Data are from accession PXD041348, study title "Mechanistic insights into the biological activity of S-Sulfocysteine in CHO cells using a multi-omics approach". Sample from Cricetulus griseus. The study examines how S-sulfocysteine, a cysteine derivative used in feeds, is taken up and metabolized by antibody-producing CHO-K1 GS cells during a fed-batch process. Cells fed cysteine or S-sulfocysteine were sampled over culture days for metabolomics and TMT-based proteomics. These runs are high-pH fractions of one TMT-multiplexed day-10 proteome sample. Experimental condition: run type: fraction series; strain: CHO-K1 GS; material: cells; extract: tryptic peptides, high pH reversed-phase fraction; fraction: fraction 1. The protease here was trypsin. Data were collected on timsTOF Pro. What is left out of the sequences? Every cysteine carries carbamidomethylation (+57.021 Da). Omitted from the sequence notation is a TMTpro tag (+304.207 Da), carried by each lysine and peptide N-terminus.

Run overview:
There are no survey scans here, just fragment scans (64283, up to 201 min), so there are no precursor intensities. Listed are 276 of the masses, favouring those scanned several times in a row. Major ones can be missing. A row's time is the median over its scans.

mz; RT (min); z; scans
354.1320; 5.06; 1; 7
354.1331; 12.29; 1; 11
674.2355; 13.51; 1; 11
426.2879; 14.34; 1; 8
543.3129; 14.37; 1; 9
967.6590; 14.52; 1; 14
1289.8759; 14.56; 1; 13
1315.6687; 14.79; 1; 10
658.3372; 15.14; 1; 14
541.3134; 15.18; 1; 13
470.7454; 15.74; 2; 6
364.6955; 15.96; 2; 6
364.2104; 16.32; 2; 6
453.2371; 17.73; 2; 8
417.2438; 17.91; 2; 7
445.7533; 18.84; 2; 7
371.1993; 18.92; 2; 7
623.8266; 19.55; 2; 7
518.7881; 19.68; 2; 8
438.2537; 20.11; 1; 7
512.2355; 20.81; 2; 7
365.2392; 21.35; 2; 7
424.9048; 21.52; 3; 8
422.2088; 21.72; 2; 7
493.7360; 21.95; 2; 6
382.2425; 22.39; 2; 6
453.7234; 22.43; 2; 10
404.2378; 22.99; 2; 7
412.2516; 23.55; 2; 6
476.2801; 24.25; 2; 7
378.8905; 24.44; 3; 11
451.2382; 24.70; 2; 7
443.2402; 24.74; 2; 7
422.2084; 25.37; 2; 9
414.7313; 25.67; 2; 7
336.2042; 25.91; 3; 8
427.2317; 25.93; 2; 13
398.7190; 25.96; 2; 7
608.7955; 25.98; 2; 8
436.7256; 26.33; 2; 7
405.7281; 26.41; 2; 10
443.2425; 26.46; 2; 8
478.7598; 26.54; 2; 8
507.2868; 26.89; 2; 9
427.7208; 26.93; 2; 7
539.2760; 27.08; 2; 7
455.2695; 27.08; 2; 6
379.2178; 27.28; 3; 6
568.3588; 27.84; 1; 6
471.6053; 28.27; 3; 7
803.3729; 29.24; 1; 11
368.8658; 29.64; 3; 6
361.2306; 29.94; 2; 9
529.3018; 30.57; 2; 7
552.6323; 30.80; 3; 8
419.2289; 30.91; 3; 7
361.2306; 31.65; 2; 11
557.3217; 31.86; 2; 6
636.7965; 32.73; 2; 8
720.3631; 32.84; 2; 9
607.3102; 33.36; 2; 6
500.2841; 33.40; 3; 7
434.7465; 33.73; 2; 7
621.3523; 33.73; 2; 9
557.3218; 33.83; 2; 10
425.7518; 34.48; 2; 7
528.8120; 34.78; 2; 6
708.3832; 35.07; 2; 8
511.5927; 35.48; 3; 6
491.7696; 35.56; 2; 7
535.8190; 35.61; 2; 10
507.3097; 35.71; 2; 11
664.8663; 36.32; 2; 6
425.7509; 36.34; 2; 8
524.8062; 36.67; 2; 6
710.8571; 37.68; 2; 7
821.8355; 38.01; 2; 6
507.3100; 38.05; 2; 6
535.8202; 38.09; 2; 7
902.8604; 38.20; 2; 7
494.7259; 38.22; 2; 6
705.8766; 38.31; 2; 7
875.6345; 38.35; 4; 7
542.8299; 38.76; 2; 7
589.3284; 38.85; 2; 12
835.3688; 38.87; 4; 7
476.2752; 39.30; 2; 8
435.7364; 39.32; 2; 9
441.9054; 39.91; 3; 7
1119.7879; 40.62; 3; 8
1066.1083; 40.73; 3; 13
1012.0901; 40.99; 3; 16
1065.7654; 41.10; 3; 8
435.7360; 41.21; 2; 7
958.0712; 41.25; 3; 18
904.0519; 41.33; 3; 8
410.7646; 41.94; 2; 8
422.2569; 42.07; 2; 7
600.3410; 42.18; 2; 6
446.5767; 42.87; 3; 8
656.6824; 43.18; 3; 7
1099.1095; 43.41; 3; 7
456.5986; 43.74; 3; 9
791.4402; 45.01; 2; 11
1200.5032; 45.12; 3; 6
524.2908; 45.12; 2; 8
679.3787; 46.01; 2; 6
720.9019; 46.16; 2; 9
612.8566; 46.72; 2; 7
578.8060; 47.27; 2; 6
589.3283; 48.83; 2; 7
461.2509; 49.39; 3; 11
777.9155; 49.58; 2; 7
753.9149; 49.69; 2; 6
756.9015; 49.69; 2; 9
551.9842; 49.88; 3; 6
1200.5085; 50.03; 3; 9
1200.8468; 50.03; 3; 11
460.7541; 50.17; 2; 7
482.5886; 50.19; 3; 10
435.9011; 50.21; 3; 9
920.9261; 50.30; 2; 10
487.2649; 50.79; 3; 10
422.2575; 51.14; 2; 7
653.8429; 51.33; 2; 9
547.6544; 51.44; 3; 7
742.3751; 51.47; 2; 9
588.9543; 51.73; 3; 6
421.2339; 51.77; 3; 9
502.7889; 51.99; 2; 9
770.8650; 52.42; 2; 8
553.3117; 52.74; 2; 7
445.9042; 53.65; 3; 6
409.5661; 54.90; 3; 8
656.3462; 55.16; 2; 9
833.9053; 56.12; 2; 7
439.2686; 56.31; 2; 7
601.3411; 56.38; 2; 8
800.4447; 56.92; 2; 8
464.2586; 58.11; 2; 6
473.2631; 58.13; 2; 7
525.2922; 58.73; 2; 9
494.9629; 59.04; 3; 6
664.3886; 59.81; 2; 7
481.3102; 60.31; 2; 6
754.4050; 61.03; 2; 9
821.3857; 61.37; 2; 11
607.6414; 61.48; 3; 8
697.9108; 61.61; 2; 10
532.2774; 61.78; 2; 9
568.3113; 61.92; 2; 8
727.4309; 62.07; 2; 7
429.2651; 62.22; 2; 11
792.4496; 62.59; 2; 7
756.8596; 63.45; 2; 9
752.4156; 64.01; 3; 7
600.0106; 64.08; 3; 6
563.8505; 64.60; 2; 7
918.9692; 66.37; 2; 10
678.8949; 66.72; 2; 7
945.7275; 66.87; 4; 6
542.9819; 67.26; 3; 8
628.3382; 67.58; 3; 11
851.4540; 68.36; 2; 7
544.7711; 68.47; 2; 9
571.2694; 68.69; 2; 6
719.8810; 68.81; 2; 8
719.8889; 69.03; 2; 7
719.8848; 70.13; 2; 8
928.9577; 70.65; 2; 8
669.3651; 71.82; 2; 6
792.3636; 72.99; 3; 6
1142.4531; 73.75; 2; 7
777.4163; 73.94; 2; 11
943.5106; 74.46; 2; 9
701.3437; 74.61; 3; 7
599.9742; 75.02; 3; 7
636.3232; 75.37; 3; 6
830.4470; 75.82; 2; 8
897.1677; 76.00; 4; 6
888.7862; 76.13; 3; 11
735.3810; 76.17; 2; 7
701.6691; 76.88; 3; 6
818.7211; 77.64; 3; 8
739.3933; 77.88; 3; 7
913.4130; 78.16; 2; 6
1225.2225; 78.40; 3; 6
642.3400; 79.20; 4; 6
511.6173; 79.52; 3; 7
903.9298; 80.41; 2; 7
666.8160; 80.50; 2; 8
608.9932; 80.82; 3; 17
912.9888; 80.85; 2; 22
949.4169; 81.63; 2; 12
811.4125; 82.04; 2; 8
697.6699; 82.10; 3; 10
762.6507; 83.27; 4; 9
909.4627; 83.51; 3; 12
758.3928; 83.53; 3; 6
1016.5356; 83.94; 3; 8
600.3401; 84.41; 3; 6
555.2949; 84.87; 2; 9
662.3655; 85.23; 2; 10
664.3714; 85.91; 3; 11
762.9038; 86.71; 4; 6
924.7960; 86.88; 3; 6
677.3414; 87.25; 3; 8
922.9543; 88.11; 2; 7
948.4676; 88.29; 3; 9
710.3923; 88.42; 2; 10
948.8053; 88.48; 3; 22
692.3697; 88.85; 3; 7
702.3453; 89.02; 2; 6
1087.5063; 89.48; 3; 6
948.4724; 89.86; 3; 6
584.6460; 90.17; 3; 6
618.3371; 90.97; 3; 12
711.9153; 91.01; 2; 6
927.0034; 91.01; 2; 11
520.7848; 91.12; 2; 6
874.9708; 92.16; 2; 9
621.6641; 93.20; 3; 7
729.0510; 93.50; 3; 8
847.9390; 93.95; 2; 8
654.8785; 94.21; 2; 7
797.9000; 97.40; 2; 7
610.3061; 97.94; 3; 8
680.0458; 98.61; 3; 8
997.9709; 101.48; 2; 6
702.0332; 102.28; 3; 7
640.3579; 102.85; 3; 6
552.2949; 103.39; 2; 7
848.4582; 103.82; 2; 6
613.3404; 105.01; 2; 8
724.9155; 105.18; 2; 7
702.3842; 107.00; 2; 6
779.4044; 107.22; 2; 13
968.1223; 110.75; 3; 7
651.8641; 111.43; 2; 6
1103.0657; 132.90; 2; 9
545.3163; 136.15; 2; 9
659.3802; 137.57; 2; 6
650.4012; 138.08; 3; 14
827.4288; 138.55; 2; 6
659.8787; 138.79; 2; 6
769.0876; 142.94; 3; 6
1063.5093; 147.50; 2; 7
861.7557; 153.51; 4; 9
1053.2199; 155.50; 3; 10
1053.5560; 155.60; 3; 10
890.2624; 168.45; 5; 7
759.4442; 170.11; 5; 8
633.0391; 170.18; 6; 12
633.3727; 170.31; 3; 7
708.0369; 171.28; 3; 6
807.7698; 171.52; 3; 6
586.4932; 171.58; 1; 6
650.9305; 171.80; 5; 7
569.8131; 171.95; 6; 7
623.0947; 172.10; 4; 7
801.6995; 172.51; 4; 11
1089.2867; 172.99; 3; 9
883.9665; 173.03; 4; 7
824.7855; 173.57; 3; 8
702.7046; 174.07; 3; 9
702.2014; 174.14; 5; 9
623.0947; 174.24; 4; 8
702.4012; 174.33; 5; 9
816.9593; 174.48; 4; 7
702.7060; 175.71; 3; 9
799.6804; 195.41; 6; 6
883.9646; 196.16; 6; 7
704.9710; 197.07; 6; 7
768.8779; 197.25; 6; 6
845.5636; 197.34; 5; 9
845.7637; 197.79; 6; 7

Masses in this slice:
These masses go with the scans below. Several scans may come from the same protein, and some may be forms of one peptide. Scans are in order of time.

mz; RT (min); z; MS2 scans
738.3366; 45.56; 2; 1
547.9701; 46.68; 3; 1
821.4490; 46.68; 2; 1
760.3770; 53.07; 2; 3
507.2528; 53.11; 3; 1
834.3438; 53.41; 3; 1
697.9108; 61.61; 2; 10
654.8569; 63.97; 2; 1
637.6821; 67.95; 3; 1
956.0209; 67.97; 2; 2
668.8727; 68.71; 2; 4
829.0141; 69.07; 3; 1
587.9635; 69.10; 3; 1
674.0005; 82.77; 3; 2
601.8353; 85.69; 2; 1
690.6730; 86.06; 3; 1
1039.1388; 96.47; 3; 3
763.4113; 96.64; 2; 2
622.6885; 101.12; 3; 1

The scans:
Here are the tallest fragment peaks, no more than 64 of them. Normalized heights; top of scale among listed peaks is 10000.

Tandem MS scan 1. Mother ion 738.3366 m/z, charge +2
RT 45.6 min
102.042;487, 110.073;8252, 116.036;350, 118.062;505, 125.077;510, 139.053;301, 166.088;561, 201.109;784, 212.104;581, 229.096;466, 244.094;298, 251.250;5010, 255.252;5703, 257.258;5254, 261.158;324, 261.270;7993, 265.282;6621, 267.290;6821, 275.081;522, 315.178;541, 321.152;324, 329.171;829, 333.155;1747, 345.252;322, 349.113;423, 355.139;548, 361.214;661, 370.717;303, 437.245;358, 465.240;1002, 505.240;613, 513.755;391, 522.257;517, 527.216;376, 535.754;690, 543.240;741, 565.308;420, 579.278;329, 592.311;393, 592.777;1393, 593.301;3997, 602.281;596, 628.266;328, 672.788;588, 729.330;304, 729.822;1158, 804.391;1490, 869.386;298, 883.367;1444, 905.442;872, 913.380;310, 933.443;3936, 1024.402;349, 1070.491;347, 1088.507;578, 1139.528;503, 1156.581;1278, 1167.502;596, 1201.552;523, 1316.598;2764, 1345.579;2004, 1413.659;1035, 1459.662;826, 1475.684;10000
Matched peaks:
110.073  imm(H)
437.245  a1
465.240  b1
535.754  b6(2+)
543.240  y4
565.308  a2
592.777  b7(2+)
593.301  b2
672.788  b8(2+)
729.330  prec-H2O(2+)
729.822  prec-NH3(2+)
804.391  b4
883.367  y7
905.442  a5
933.443  b5
1070.491  b6
1167.502  b7-NH3
Peptide call: CQPNEHNCL (near certain)

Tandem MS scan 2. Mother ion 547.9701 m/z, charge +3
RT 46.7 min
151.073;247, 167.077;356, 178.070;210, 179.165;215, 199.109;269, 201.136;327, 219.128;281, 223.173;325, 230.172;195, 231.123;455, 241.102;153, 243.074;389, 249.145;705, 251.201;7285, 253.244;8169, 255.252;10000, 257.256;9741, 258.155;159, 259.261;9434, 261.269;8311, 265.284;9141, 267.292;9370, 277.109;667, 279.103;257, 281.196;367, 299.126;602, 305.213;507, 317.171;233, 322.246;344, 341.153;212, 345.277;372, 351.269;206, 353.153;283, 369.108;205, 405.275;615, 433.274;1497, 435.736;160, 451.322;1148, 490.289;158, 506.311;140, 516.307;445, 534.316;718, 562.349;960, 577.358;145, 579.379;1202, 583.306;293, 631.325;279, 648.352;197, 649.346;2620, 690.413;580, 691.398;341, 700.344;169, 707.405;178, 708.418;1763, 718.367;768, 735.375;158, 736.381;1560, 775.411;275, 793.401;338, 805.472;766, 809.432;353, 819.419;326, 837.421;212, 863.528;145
Matched peaks:
305.213  tag ion
405.275  a1
433.274  b1
451.322  y1
516.307  b2-H2O
534.316  b2
562.349  y2-NH3
579.379  y2
631.325  b3-H2O
649.346  b3
690.413  y3-H2O
691.398  y3-NH3
708.418  y3
718.367  b4-H2O
736.381  b4
805.472  y4
809.432  a5
819.419  b5-H2O
837.421  b5
Peptide call: QTDSTPEQK (near certain)

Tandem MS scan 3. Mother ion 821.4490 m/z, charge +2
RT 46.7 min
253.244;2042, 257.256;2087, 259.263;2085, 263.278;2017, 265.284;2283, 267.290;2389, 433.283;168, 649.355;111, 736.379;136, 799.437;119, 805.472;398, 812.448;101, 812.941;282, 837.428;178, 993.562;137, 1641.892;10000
Same neutral mass as scan 2, in a different charge state and at about the same time. The peaks in common include scan 2's b3, b4, b5 and y4.
Matched peaks:
649.355  b3
736.379  b4
805.472  y4
812.448  prec-H2O(2+)
812.941  prec-NH3(2+)
837.428  b5
993.562  y6
1641.892  prec
Peptide call: QTDSTPEQK (very likely)

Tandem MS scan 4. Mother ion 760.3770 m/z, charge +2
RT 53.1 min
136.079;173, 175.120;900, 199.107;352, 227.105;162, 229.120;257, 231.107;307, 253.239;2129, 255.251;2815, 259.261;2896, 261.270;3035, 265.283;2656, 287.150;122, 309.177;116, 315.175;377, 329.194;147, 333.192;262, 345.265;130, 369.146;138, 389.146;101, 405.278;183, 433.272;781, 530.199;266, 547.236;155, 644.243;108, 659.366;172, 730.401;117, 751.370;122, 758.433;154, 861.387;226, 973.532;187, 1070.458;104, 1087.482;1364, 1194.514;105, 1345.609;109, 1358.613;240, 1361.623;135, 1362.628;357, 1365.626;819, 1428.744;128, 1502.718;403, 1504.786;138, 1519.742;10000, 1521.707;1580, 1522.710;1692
Matched peaks:
175.120  y1
405.278  a1
433.272  b1
530.199  y4-NH3
547.236  y4
644.243  y5-NH3
659.366  b3
751.370  prec-H2O(2+)
758.433  b4
861.387  y7
973.532  b6
1070.458  y9-NH3
1087.482  y9
1519.742  prec
Peptide call: QPEVTNPCDR (very likely)

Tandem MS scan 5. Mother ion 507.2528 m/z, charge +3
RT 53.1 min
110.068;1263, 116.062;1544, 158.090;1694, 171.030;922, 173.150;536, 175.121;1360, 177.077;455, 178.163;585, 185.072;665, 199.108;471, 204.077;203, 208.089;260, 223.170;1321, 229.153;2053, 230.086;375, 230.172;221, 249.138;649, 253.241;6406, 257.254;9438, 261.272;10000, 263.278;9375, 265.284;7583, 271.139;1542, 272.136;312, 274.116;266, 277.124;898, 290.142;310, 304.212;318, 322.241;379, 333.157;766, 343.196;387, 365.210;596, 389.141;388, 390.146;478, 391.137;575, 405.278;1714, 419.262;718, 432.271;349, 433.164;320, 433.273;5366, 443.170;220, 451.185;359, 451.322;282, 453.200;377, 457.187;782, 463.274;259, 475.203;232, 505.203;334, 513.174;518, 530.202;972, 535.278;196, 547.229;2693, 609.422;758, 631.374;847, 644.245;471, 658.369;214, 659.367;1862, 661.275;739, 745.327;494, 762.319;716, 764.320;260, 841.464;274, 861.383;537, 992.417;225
Same neutral mass as scan 4, in a different charge state and at about the same time. Shared peaks include that scan's b1, b3, y1, y4 and y7.
Matched peaks:
158.090  y1-NH3
175.121  y1
272.136  y2-H2O
274.116  y4(2+)
290.142  y2
405.278  a1
433.273  b1
530.202  y4-NH3
547.229  y4
631.374  a3
644.245  y5-NH3
659.367  b3
661.275  y5
762.319  y6
841.464  b5-H2O
861.383  y7
Peptide call: QPEVTNPCDR (near certain)

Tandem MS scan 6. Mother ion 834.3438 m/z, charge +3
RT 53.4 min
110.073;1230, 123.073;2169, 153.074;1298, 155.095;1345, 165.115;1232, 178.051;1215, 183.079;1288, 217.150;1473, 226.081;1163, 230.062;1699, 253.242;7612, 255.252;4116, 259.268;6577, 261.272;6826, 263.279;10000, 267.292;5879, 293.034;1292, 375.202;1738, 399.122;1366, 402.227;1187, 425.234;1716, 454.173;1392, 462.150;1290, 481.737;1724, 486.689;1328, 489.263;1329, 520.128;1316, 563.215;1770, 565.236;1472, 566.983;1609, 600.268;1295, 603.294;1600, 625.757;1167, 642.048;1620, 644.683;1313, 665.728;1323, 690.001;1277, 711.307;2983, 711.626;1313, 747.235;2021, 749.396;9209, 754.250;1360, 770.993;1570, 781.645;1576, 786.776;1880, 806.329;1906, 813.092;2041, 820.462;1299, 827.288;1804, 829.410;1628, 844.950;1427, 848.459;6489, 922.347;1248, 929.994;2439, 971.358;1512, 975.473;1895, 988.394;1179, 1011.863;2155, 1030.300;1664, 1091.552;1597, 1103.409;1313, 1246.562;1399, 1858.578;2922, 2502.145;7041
Matched peaks:
110.073  imm(H)
600.268  y5
711.307  y6-H2O
749.396  b4
754.250  y13-H2O(2+)
827.288  y14(2+)
848.459  b5
971.358  y9-NH3
988.394  y9
1091.552  b7
1103.409  y10
Peptide call: LCNGVQDCM[Oxidation]DGSDEGAHCR (very likely)

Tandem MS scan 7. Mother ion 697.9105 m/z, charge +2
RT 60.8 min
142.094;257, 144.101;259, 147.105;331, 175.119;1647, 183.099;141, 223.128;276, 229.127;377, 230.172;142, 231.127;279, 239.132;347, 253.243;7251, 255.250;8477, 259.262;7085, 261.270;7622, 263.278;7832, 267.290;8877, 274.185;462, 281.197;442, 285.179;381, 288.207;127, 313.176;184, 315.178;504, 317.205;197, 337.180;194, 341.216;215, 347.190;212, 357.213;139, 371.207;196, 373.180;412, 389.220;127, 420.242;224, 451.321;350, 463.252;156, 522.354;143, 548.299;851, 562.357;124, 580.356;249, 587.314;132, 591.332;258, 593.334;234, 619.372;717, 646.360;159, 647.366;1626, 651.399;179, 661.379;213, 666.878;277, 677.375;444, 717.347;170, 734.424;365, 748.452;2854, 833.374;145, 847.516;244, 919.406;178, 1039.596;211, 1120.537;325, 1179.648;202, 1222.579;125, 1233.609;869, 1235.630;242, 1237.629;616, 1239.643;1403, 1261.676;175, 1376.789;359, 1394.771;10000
Matched peaks:
420.242  b1
451.321  y1
548.299  b2
562.357  y2-H2O
580.356  y2
619.372  a3
647.366  b3
651.399  y3
748.452  y4
847.516  y5
Peptide call: DQVPAEK (very likely)

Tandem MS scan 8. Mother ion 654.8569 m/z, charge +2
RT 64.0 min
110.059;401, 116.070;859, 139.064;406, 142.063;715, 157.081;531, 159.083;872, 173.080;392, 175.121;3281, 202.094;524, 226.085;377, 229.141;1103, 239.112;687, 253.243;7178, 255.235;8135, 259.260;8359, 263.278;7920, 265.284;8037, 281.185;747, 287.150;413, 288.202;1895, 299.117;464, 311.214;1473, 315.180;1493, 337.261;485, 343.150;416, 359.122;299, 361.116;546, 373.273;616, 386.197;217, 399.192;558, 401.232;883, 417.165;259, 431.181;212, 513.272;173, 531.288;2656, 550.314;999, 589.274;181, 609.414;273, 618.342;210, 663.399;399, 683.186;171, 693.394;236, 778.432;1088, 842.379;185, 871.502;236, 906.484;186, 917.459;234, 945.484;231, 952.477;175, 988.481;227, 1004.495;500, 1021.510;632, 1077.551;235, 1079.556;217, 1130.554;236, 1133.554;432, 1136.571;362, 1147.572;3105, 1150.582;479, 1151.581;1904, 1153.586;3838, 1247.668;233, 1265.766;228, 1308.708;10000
Matched peaks:
175.121  y1
288.202  y2
513.272  y4-H2O
531.288  y4
550.314  b3
663.399  b4
778.432  b5
906.484  b6
917.459  y8
1004.495  b7-NH3
1021.510  b7
1308.708  prec
Peptide call: SGTLDQDIR (very likely)

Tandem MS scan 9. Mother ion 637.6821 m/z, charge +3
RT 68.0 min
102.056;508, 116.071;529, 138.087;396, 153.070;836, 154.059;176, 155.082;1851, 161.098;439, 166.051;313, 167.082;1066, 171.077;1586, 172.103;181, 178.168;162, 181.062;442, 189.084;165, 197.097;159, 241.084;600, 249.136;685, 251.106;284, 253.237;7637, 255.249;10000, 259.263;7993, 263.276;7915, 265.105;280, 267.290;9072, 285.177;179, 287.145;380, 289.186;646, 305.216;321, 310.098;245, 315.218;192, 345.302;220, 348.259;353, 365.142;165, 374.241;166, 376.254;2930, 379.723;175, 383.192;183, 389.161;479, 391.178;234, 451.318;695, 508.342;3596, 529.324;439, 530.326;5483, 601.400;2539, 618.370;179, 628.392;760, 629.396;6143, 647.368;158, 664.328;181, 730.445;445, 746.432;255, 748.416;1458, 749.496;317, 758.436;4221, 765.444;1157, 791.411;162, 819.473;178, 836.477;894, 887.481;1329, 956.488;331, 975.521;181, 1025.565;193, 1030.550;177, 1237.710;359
Matched peaks:
102.056  imm(E)
305.216  tag ion
348.259  a1
376.254  b1
383.192  int PGVE
451.318  y1
508.342  y2
530.326  b3
601.400  a4
629.396  b4
730.445  a5
748.416  y4-NH3
758.436  b5
765.444  y4
836.477  y5
887.481  b6
Peptide call: APGVEESTAQEGK (near certain)

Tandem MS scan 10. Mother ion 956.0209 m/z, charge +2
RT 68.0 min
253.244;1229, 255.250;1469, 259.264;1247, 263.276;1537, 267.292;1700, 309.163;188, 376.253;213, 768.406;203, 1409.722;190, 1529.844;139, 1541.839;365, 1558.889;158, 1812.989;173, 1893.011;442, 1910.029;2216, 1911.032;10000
Matched peaks:
376.253  b1
768.406  y12(2+)
1911.032  prec
Peptide call: APGVEESTAQEGK (toss-up)

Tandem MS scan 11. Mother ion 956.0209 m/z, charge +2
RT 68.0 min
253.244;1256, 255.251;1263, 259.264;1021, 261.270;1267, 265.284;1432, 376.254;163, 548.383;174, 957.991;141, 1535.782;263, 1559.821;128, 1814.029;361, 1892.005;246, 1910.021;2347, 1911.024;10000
Matched peaks:
376.254  b1
1535.782  y12
1911.024  prec
Peptide call: APGVEESTAQEGK (toss-up)

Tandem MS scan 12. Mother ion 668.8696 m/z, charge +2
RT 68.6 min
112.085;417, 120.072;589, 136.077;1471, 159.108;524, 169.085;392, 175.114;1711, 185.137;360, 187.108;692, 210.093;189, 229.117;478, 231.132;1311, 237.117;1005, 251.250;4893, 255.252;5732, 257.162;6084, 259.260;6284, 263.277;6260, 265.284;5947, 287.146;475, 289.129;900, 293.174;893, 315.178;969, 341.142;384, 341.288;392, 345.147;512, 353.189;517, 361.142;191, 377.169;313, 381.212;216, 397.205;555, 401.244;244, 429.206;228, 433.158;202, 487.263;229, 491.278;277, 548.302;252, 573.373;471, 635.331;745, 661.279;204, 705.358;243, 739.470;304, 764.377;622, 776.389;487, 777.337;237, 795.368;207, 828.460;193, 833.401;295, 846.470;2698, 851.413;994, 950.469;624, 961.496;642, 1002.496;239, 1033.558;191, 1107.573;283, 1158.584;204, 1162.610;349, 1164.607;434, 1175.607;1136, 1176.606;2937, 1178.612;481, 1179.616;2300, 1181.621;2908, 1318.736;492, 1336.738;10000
Matched peaks:
491.278  b2
548.302  b3
573.373  y5
635.331  b4
764.377  b5
828.460  y8-H2O
833.401  b6-H2O
846.470  y8
851.413  b6
950.469  b7
961.496  y9
1336.738  prec
Peptide call: ADGSESVVLR (very likely)

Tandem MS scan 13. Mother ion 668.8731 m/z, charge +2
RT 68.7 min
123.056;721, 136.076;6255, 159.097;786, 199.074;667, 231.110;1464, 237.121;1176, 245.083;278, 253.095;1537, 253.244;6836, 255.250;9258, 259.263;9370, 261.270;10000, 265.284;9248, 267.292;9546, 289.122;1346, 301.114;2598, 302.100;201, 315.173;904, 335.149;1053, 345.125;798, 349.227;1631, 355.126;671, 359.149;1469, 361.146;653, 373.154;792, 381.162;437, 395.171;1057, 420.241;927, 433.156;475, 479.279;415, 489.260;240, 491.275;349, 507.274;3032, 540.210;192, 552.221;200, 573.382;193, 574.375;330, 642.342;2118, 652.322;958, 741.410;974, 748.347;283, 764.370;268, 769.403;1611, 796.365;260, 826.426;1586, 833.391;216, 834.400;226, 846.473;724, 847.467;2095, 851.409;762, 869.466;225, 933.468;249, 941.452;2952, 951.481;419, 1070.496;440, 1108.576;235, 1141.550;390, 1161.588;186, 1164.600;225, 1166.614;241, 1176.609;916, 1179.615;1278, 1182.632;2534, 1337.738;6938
The same precursor as scan 12 and at about the same time. Recurring here: that scan's b2, b5, b6, y5 and y8.
Matched peaks:
491.275  b2
573.382  y5
764.370  b5
833.391  b6-H2O
834.400  b6-H2O+i
846.473  y8
851.409  b6
Peptide call: ADGSESVVLR (very likely)

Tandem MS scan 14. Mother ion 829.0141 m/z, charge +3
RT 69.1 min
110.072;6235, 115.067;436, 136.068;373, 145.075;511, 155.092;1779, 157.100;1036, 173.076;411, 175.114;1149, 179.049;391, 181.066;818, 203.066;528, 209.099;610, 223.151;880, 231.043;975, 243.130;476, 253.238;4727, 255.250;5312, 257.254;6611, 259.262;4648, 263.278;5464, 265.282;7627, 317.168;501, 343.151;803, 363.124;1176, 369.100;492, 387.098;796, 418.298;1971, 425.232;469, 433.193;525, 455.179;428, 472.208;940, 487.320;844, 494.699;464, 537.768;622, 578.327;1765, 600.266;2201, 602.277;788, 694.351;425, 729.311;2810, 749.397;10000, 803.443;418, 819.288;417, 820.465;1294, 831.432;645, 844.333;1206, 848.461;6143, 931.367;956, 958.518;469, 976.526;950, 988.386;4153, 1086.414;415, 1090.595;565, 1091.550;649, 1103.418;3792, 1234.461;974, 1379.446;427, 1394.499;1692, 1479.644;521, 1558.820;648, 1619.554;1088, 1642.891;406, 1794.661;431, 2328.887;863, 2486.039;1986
Relative to scan 6, this peptide measures about 15.99 Da lighter. The peaks in common include scan 6's b4, b5, b7, y5, y9 and y10. Shifted by that mass, divided by the ion's charge: scan 6's y14(2+) to 819.288.
Matched peaks:
110.072  imm(H)
203.066  int SD
418.298  b1
455.179  y3-NH3
472.208  y3
494.699  y9(2+)
578.327  b2
600.266  y5
729.311  y6
749.397  b4
819.288  y14(2+)
820.465  a5
831.432  b5-NH3
844.333  y7
848.461  b5
931.367  y8
958.518  b6-H2O
976.526  b6
988.386  y9
1091.550  b7
1103.418  y10
1234.461  y11
1394.499  y12
1479.644  b10-H2O
1619.554  y14-H2O
Peptide call: LCNGVQDCMDGSDEGAHCR (near certain)

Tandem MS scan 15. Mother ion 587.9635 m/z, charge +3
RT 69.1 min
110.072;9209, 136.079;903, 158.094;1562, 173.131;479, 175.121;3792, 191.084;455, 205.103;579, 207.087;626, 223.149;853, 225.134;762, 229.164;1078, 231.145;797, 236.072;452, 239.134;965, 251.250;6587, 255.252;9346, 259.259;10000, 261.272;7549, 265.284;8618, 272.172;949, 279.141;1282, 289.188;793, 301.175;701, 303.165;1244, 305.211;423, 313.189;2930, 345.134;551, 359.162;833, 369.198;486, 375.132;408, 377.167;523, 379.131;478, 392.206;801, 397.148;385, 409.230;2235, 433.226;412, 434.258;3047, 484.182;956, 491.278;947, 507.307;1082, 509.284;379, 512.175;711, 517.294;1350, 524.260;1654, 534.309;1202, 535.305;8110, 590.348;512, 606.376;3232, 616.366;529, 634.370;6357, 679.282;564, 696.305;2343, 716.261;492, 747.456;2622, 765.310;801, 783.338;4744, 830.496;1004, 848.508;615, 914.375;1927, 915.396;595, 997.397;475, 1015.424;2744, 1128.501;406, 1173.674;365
Matched peaks:
110.072  imm(H)
158.094  y1-NH3
175.121  y1
272.172  y2
392.206  y3-NH3
409.230  y3
434.258  b1
507.307  a2
517.294  b2-H2O
524.260  y4
535.305  b2
606.376  a3
616.366  b3-H2O
634.370  b3
679.282  y6-NH3
696.305  y6
747.456  b4
783.338  y7
830.496  b5-H2O
848.508  b5
914.375  y8
1015.424  y9
1128.501  y10
Peptide call: ETVITMSGDDHPR (near certain)

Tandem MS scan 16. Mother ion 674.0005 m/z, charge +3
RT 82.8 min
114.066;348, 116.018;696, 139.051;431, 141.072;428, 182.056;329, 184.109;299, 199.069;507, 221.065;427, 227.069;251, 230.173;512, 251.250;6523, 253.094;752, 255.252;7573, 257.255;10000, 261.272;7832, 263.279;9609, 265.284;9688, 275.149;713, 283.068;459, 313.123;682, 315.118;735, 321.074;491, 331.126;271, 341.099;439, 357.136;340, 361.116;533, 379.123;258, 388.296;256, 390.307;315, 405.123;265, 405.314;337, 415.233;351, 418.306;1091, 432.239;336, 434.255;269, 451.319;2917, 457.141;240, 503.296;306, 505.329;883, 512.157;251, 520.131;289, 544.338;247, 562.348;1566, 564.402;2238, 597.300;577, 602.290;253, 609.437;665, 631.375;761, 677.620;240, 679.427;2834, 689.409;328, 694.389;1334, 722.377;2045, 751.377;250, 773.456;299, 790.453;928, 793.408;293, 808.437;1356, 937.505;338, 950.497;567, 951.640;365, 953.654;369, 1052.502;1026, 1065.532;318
Matched peaks:
390.307  a1
418.306  b1
451.319  y1
505.329  b2
544.338  b3-H2O
562.348  b3
564.402  y2
597.300  y7-H2O(2+)
679.427  y3
694.389  a4
722.377  b4
790.453  y4-H2O
950.497  y5-H2O
1052.502  b7
1065.532  y6-H2O
Peptide call: LSGCSQDCEDLK (near certain)

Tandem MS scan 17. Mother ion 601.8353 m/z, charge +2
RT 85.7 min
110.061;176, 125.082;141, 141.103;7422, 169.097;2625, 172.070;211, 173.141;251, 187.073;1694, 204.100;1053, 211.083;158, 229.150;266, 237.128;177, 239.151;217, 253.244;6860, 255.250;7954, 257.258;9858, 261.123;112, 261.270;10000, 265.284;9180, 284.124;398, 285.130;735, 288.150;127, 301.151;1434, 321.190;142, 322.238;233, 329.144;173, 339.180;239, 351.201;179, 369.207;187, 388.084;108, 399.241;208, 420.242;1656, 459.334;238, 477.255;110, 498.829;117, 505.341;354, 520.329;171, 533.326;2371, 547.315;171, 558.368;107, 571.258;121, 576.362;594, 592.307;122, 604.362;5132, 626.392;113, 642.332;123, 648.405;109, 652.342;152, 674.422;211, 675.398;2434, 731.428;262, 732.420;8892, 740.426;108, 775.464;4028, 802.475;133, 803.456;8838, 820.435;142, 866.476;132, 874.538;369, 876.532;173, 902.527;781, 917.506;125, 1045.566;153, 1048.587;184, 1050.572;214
Matched peaks:
187.073  y2-NH3
204.100  y2
284.124  y3-NH3
301.151  y3
420.242  b1
533.326  b2
576.362  a3
604.362  b3
675.398  b4
732.420  b5
775.464  a6
803.456  b6
874.538  a7
902.527  b7
Peptide call: DLAAGAVPAN (near certain)

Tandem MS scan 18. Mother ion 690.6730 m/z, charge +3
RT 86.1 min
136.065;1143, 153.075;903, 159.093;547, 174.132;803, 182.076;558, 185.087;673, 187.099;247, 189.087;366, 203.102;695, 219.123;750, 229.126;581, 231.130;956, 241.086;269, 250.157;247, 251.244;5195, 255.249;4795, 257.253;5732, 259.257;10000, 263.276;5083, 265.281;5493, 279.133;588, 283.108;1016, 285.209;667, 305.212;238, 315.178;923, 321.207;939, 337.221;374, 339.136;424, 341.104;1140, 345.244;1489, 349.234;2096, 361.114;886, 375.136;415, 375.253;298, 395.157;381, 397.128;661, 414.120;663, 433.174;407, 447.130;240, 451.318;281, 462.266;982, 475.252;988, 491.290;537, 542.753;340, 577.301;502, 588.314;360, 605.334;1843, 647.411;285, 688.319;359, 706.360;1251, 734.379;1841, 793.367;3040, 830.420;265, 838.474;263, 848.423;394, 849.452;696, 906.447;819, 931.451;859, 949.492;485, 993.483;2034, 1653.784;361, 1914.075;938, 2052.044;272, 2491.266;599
Matched peaks:
159.093  imm(W)
305.212  tag ion
462.266  y4
491.290  b1
577.301  y5
588.314  b2-NH3
605.334  b2
688.319  y6-H2O
734.379  b3
793.367  y7
830.420  b4-H2O
848.423  b4
906.447  y8
931.451  b5-H2O
993.483  y9
Peptide call: WNENTQSLSEDSTVR (near certain)

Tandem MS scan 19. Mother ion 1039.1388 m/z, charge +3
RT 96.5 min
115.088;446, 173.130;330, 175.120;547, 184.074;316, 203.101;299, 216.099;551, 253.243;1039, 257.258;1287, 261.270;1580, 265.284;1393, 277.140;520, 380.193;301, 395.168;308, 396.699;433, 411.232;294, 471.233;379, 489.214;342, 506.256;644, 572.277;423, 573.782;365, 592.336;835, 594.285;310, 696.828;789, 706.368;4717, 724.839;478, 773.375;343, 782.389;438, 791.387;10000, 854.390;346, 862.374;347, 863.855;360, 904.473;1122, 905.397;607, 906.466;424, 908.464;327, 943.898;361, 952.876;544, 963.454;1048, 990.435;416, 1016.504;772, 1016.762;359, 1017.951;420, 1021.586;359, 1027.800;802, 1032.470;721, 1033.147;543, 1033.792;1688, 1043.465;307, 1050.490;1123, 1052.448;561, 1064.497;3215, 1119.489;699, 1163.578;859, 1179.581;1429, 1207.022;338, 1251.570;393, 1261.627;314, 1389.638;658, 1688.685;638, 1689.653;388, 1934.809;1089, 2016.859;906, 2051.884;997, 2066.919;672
Matched peaks:
175.120  y1
203.101  int TT
216.099  int TN
489.214  int CSQL
506.256  y4
592.336  b3
706.368  b4
773.375  y7-H2O
791.387  y7
904.473  y8
963.454  b6
1032.470  b7-H2O
1033.147  prec-H2O(3+)
1050.490  b7
1064.497  y9
1163.578  b8
1934.809  y17-H2O
2051.884  b16
Peptide call: EGTNPCSINNGDCSQLCLPTSETTR (very likely)

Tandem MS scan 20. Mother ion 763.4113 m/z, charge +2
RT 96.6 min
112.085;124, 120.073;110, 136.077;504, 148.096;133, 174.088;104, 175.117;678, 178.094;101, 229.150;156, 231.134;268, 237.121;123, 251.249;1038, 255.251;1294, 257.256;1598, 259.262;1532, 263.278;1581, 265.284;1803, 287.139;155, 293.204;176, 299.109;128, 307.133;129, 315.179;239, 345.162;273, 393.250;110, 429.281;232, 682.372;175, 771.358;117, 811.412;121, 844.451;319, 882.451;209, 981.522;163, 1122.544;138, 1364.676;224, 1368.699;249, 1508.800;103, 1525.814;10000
Matched peaks:
136.077  imm(Y)
175.117  y1
287.139  y2-NH3
682.372  b3
811.412  b4
844.451  y7
882.451  b5
981.522  b6
1122.544  y9
1525.814  prec
Peptide call: VYDEAVQLER (very likely)

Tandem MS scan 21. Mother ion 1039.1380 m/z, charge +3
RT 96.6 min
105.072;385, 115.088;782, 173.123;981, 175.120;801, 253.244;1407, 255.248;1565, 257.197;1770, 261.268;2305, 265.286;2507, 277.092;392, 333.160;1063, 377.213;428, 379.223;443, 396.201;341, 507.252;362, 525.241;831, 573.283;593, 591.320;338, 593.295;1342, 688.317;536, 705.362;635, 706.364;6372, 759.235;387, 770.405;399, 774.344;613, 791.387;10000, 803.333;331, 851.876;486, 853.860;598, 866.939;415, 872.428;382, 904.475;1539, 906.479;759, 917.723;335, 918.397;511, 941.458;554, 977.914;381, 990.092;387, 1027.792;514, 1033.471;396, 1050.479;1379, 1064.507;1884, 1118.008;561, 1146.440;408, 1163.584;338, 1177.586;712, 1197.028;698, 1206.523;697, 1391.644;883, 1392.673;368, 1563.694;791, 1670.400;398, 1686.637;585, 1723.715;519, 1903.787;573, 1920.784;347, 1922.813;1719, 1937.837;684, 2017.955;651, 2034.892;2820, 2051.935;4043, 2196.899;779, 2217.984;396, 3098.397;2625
Same precursor as scan 19 and at about the same time. The peaks in common include scan 19's b4, b7, b8, y1, y7, y8 and y9.
Matched peaks:
175.120  y1
377.213  y3
396.201  y7(2+)
593.295  y5
688.317  y12-NH3(2+)
706.364  b4
791.387  y7
904.475  y8
1033.471  y18(2+)
1050.479  b7
1064.507  y9
1163.584  b8
1177.586  y10
1197.028  y21-NH3(2+)
1391.644  b10
1392.673  y12
1563.694  b12
1723.715  b13
1920.784  b15-H2O
2034.892  b16-NH3
2051.935  b16
Peptide call: EGTNPCSINNGDCSQLCLPTSETTR (near certain)

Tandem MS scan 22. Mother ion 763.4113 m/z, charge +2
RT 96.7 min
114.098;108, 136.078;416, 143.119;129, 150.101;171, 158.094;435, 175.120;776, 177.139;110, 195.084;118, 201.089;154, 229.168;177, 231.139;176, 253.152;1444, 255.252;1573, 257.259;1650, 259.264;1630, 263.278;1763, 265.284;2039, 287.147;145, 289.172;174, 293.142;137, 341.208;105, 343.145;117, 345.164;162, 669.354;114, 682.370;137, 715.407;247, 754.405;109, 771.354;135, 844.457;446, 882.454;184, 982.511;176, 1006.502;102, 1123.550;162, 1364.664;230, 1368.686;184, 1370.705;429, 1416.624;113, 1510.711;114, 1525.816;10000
The same precursor as scan 20 and at about the same time. Recurring here: scan 20's b3, b5, y1 and y7.
Matched peaks:
136.078  imm(Y)
158.094  y1-NH3
175.120  y1
682.370  b3
715.407  y6
754.405  prec-H2O(2+)
844.457  y7
882.454  b5
1525.816  prec
Peptide call: VYDEAVQLER (very likely)

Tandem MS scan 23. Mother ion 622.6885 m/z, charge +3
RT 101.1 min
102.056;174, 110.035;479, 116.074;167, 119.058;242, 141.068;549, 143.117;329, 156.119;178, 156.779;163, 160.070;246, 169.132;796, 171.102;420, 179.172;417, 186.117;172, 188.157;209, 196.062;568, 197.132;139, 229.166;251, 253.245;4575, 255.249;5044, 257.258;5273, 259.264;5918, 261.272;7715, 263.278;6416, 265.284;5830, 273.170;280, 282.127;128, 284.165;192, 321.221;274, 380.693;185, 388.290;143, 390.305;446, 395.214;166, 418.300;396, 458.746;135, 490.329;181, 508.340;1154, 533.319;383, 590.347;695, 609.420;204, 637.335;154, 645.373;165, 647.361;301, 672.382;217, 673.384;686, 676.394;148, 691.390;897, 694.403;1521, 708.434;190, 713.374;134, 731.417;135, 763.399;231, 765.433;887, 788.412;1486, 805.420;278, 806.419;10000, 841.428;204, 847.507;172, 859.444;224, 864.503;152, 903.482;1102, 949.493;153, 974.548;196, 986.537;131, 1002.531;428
Matched peaks:
390.305  a1
418.300  b1
490.329  y2-H2O
508.340  y2
533.319  b2
590.347  b3
673.384  b4-H2O
676.394  y4-H2O
691.390  b4
694.403  y4
765.433  y5
788.412  b5-H2O
806.419  b5
864.503  y6
903.482  b6
974.548  a7
1002.531  b7
Peptide call: LDGTDPVVAADGK (near certain)

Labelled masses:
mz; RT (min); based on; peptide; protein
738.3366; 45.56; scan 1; CQPNEHNCL; Lrp1
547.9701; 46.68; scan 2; QTDSTPEQK; Map1a
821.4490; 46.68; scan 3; QTDSTPEQK; Map1a
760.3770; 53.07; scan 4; QPEVTNPCDR; Lrp1
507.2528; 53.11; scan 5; QPEVTNPCDR; Lrp1
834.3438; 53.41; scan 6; LCNGVQDCM[Oxidation]DGSDEGAHCR; Lrp1
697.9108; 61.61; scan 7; DQVPAEK; Map1a
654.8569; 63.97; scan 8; SGTLDQDIR; Map1a
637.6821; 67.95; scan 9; APGVEESTAQEGK; Map1a
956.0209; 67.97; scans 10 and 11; APGVEESTAQEGK (uncertain); Map1a, if the peptide is right
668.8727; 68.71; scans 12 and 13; ADGSESVVLR; Lrp1
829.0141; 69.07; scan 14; LCNGVQDCMDGSDEGAHCR; Lrp1
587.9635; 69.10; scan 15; ETVITMSGDDHPR; Lrp1
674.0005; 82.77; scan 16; LSGCSQDCEDLK; Lrp1
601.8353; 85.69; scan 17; DLAAGAVPAN; Map1a
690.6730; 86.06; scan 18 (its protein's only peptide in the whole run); WNENTQSLSEDSTVR; ORC4 (rests on one peptide)
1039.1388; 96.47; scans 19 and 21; EGTNPCSINNGDCSQLCLPTSETTR; Lrp1
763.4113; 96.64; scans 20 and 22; VYDEAVQLER; Lrp1
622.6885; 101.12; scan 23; LDGTDPVVAADGK; Lrp1

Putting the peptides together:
- Scans 1, 4, 5, 6, 12, 13, 14, 15, 16, 19, 20, 21, 22 and 23: 9 peptides of Prolow-density lipoprotein receptor-related protein 1 (Lrp1, A0A8C2LX46). These scans cover residues 73-81, 92-110, 1815-1824, 1835-1869, 2323-2335, 2949-2960, 4074-4086 and 4144-4153 of its 4544 residues.
- Scans 2, 3, 7, 8, 9 and 17: 5 peptides of Microtubule-associated protein 1A (Map1a, A0A9J7G8Z0). These scans cover residues 536-545, 1657-1663, 1729-1737, 1767-1775 and 1834-1846 of its 3015 residues. Scans 10 and 11 may belong here too.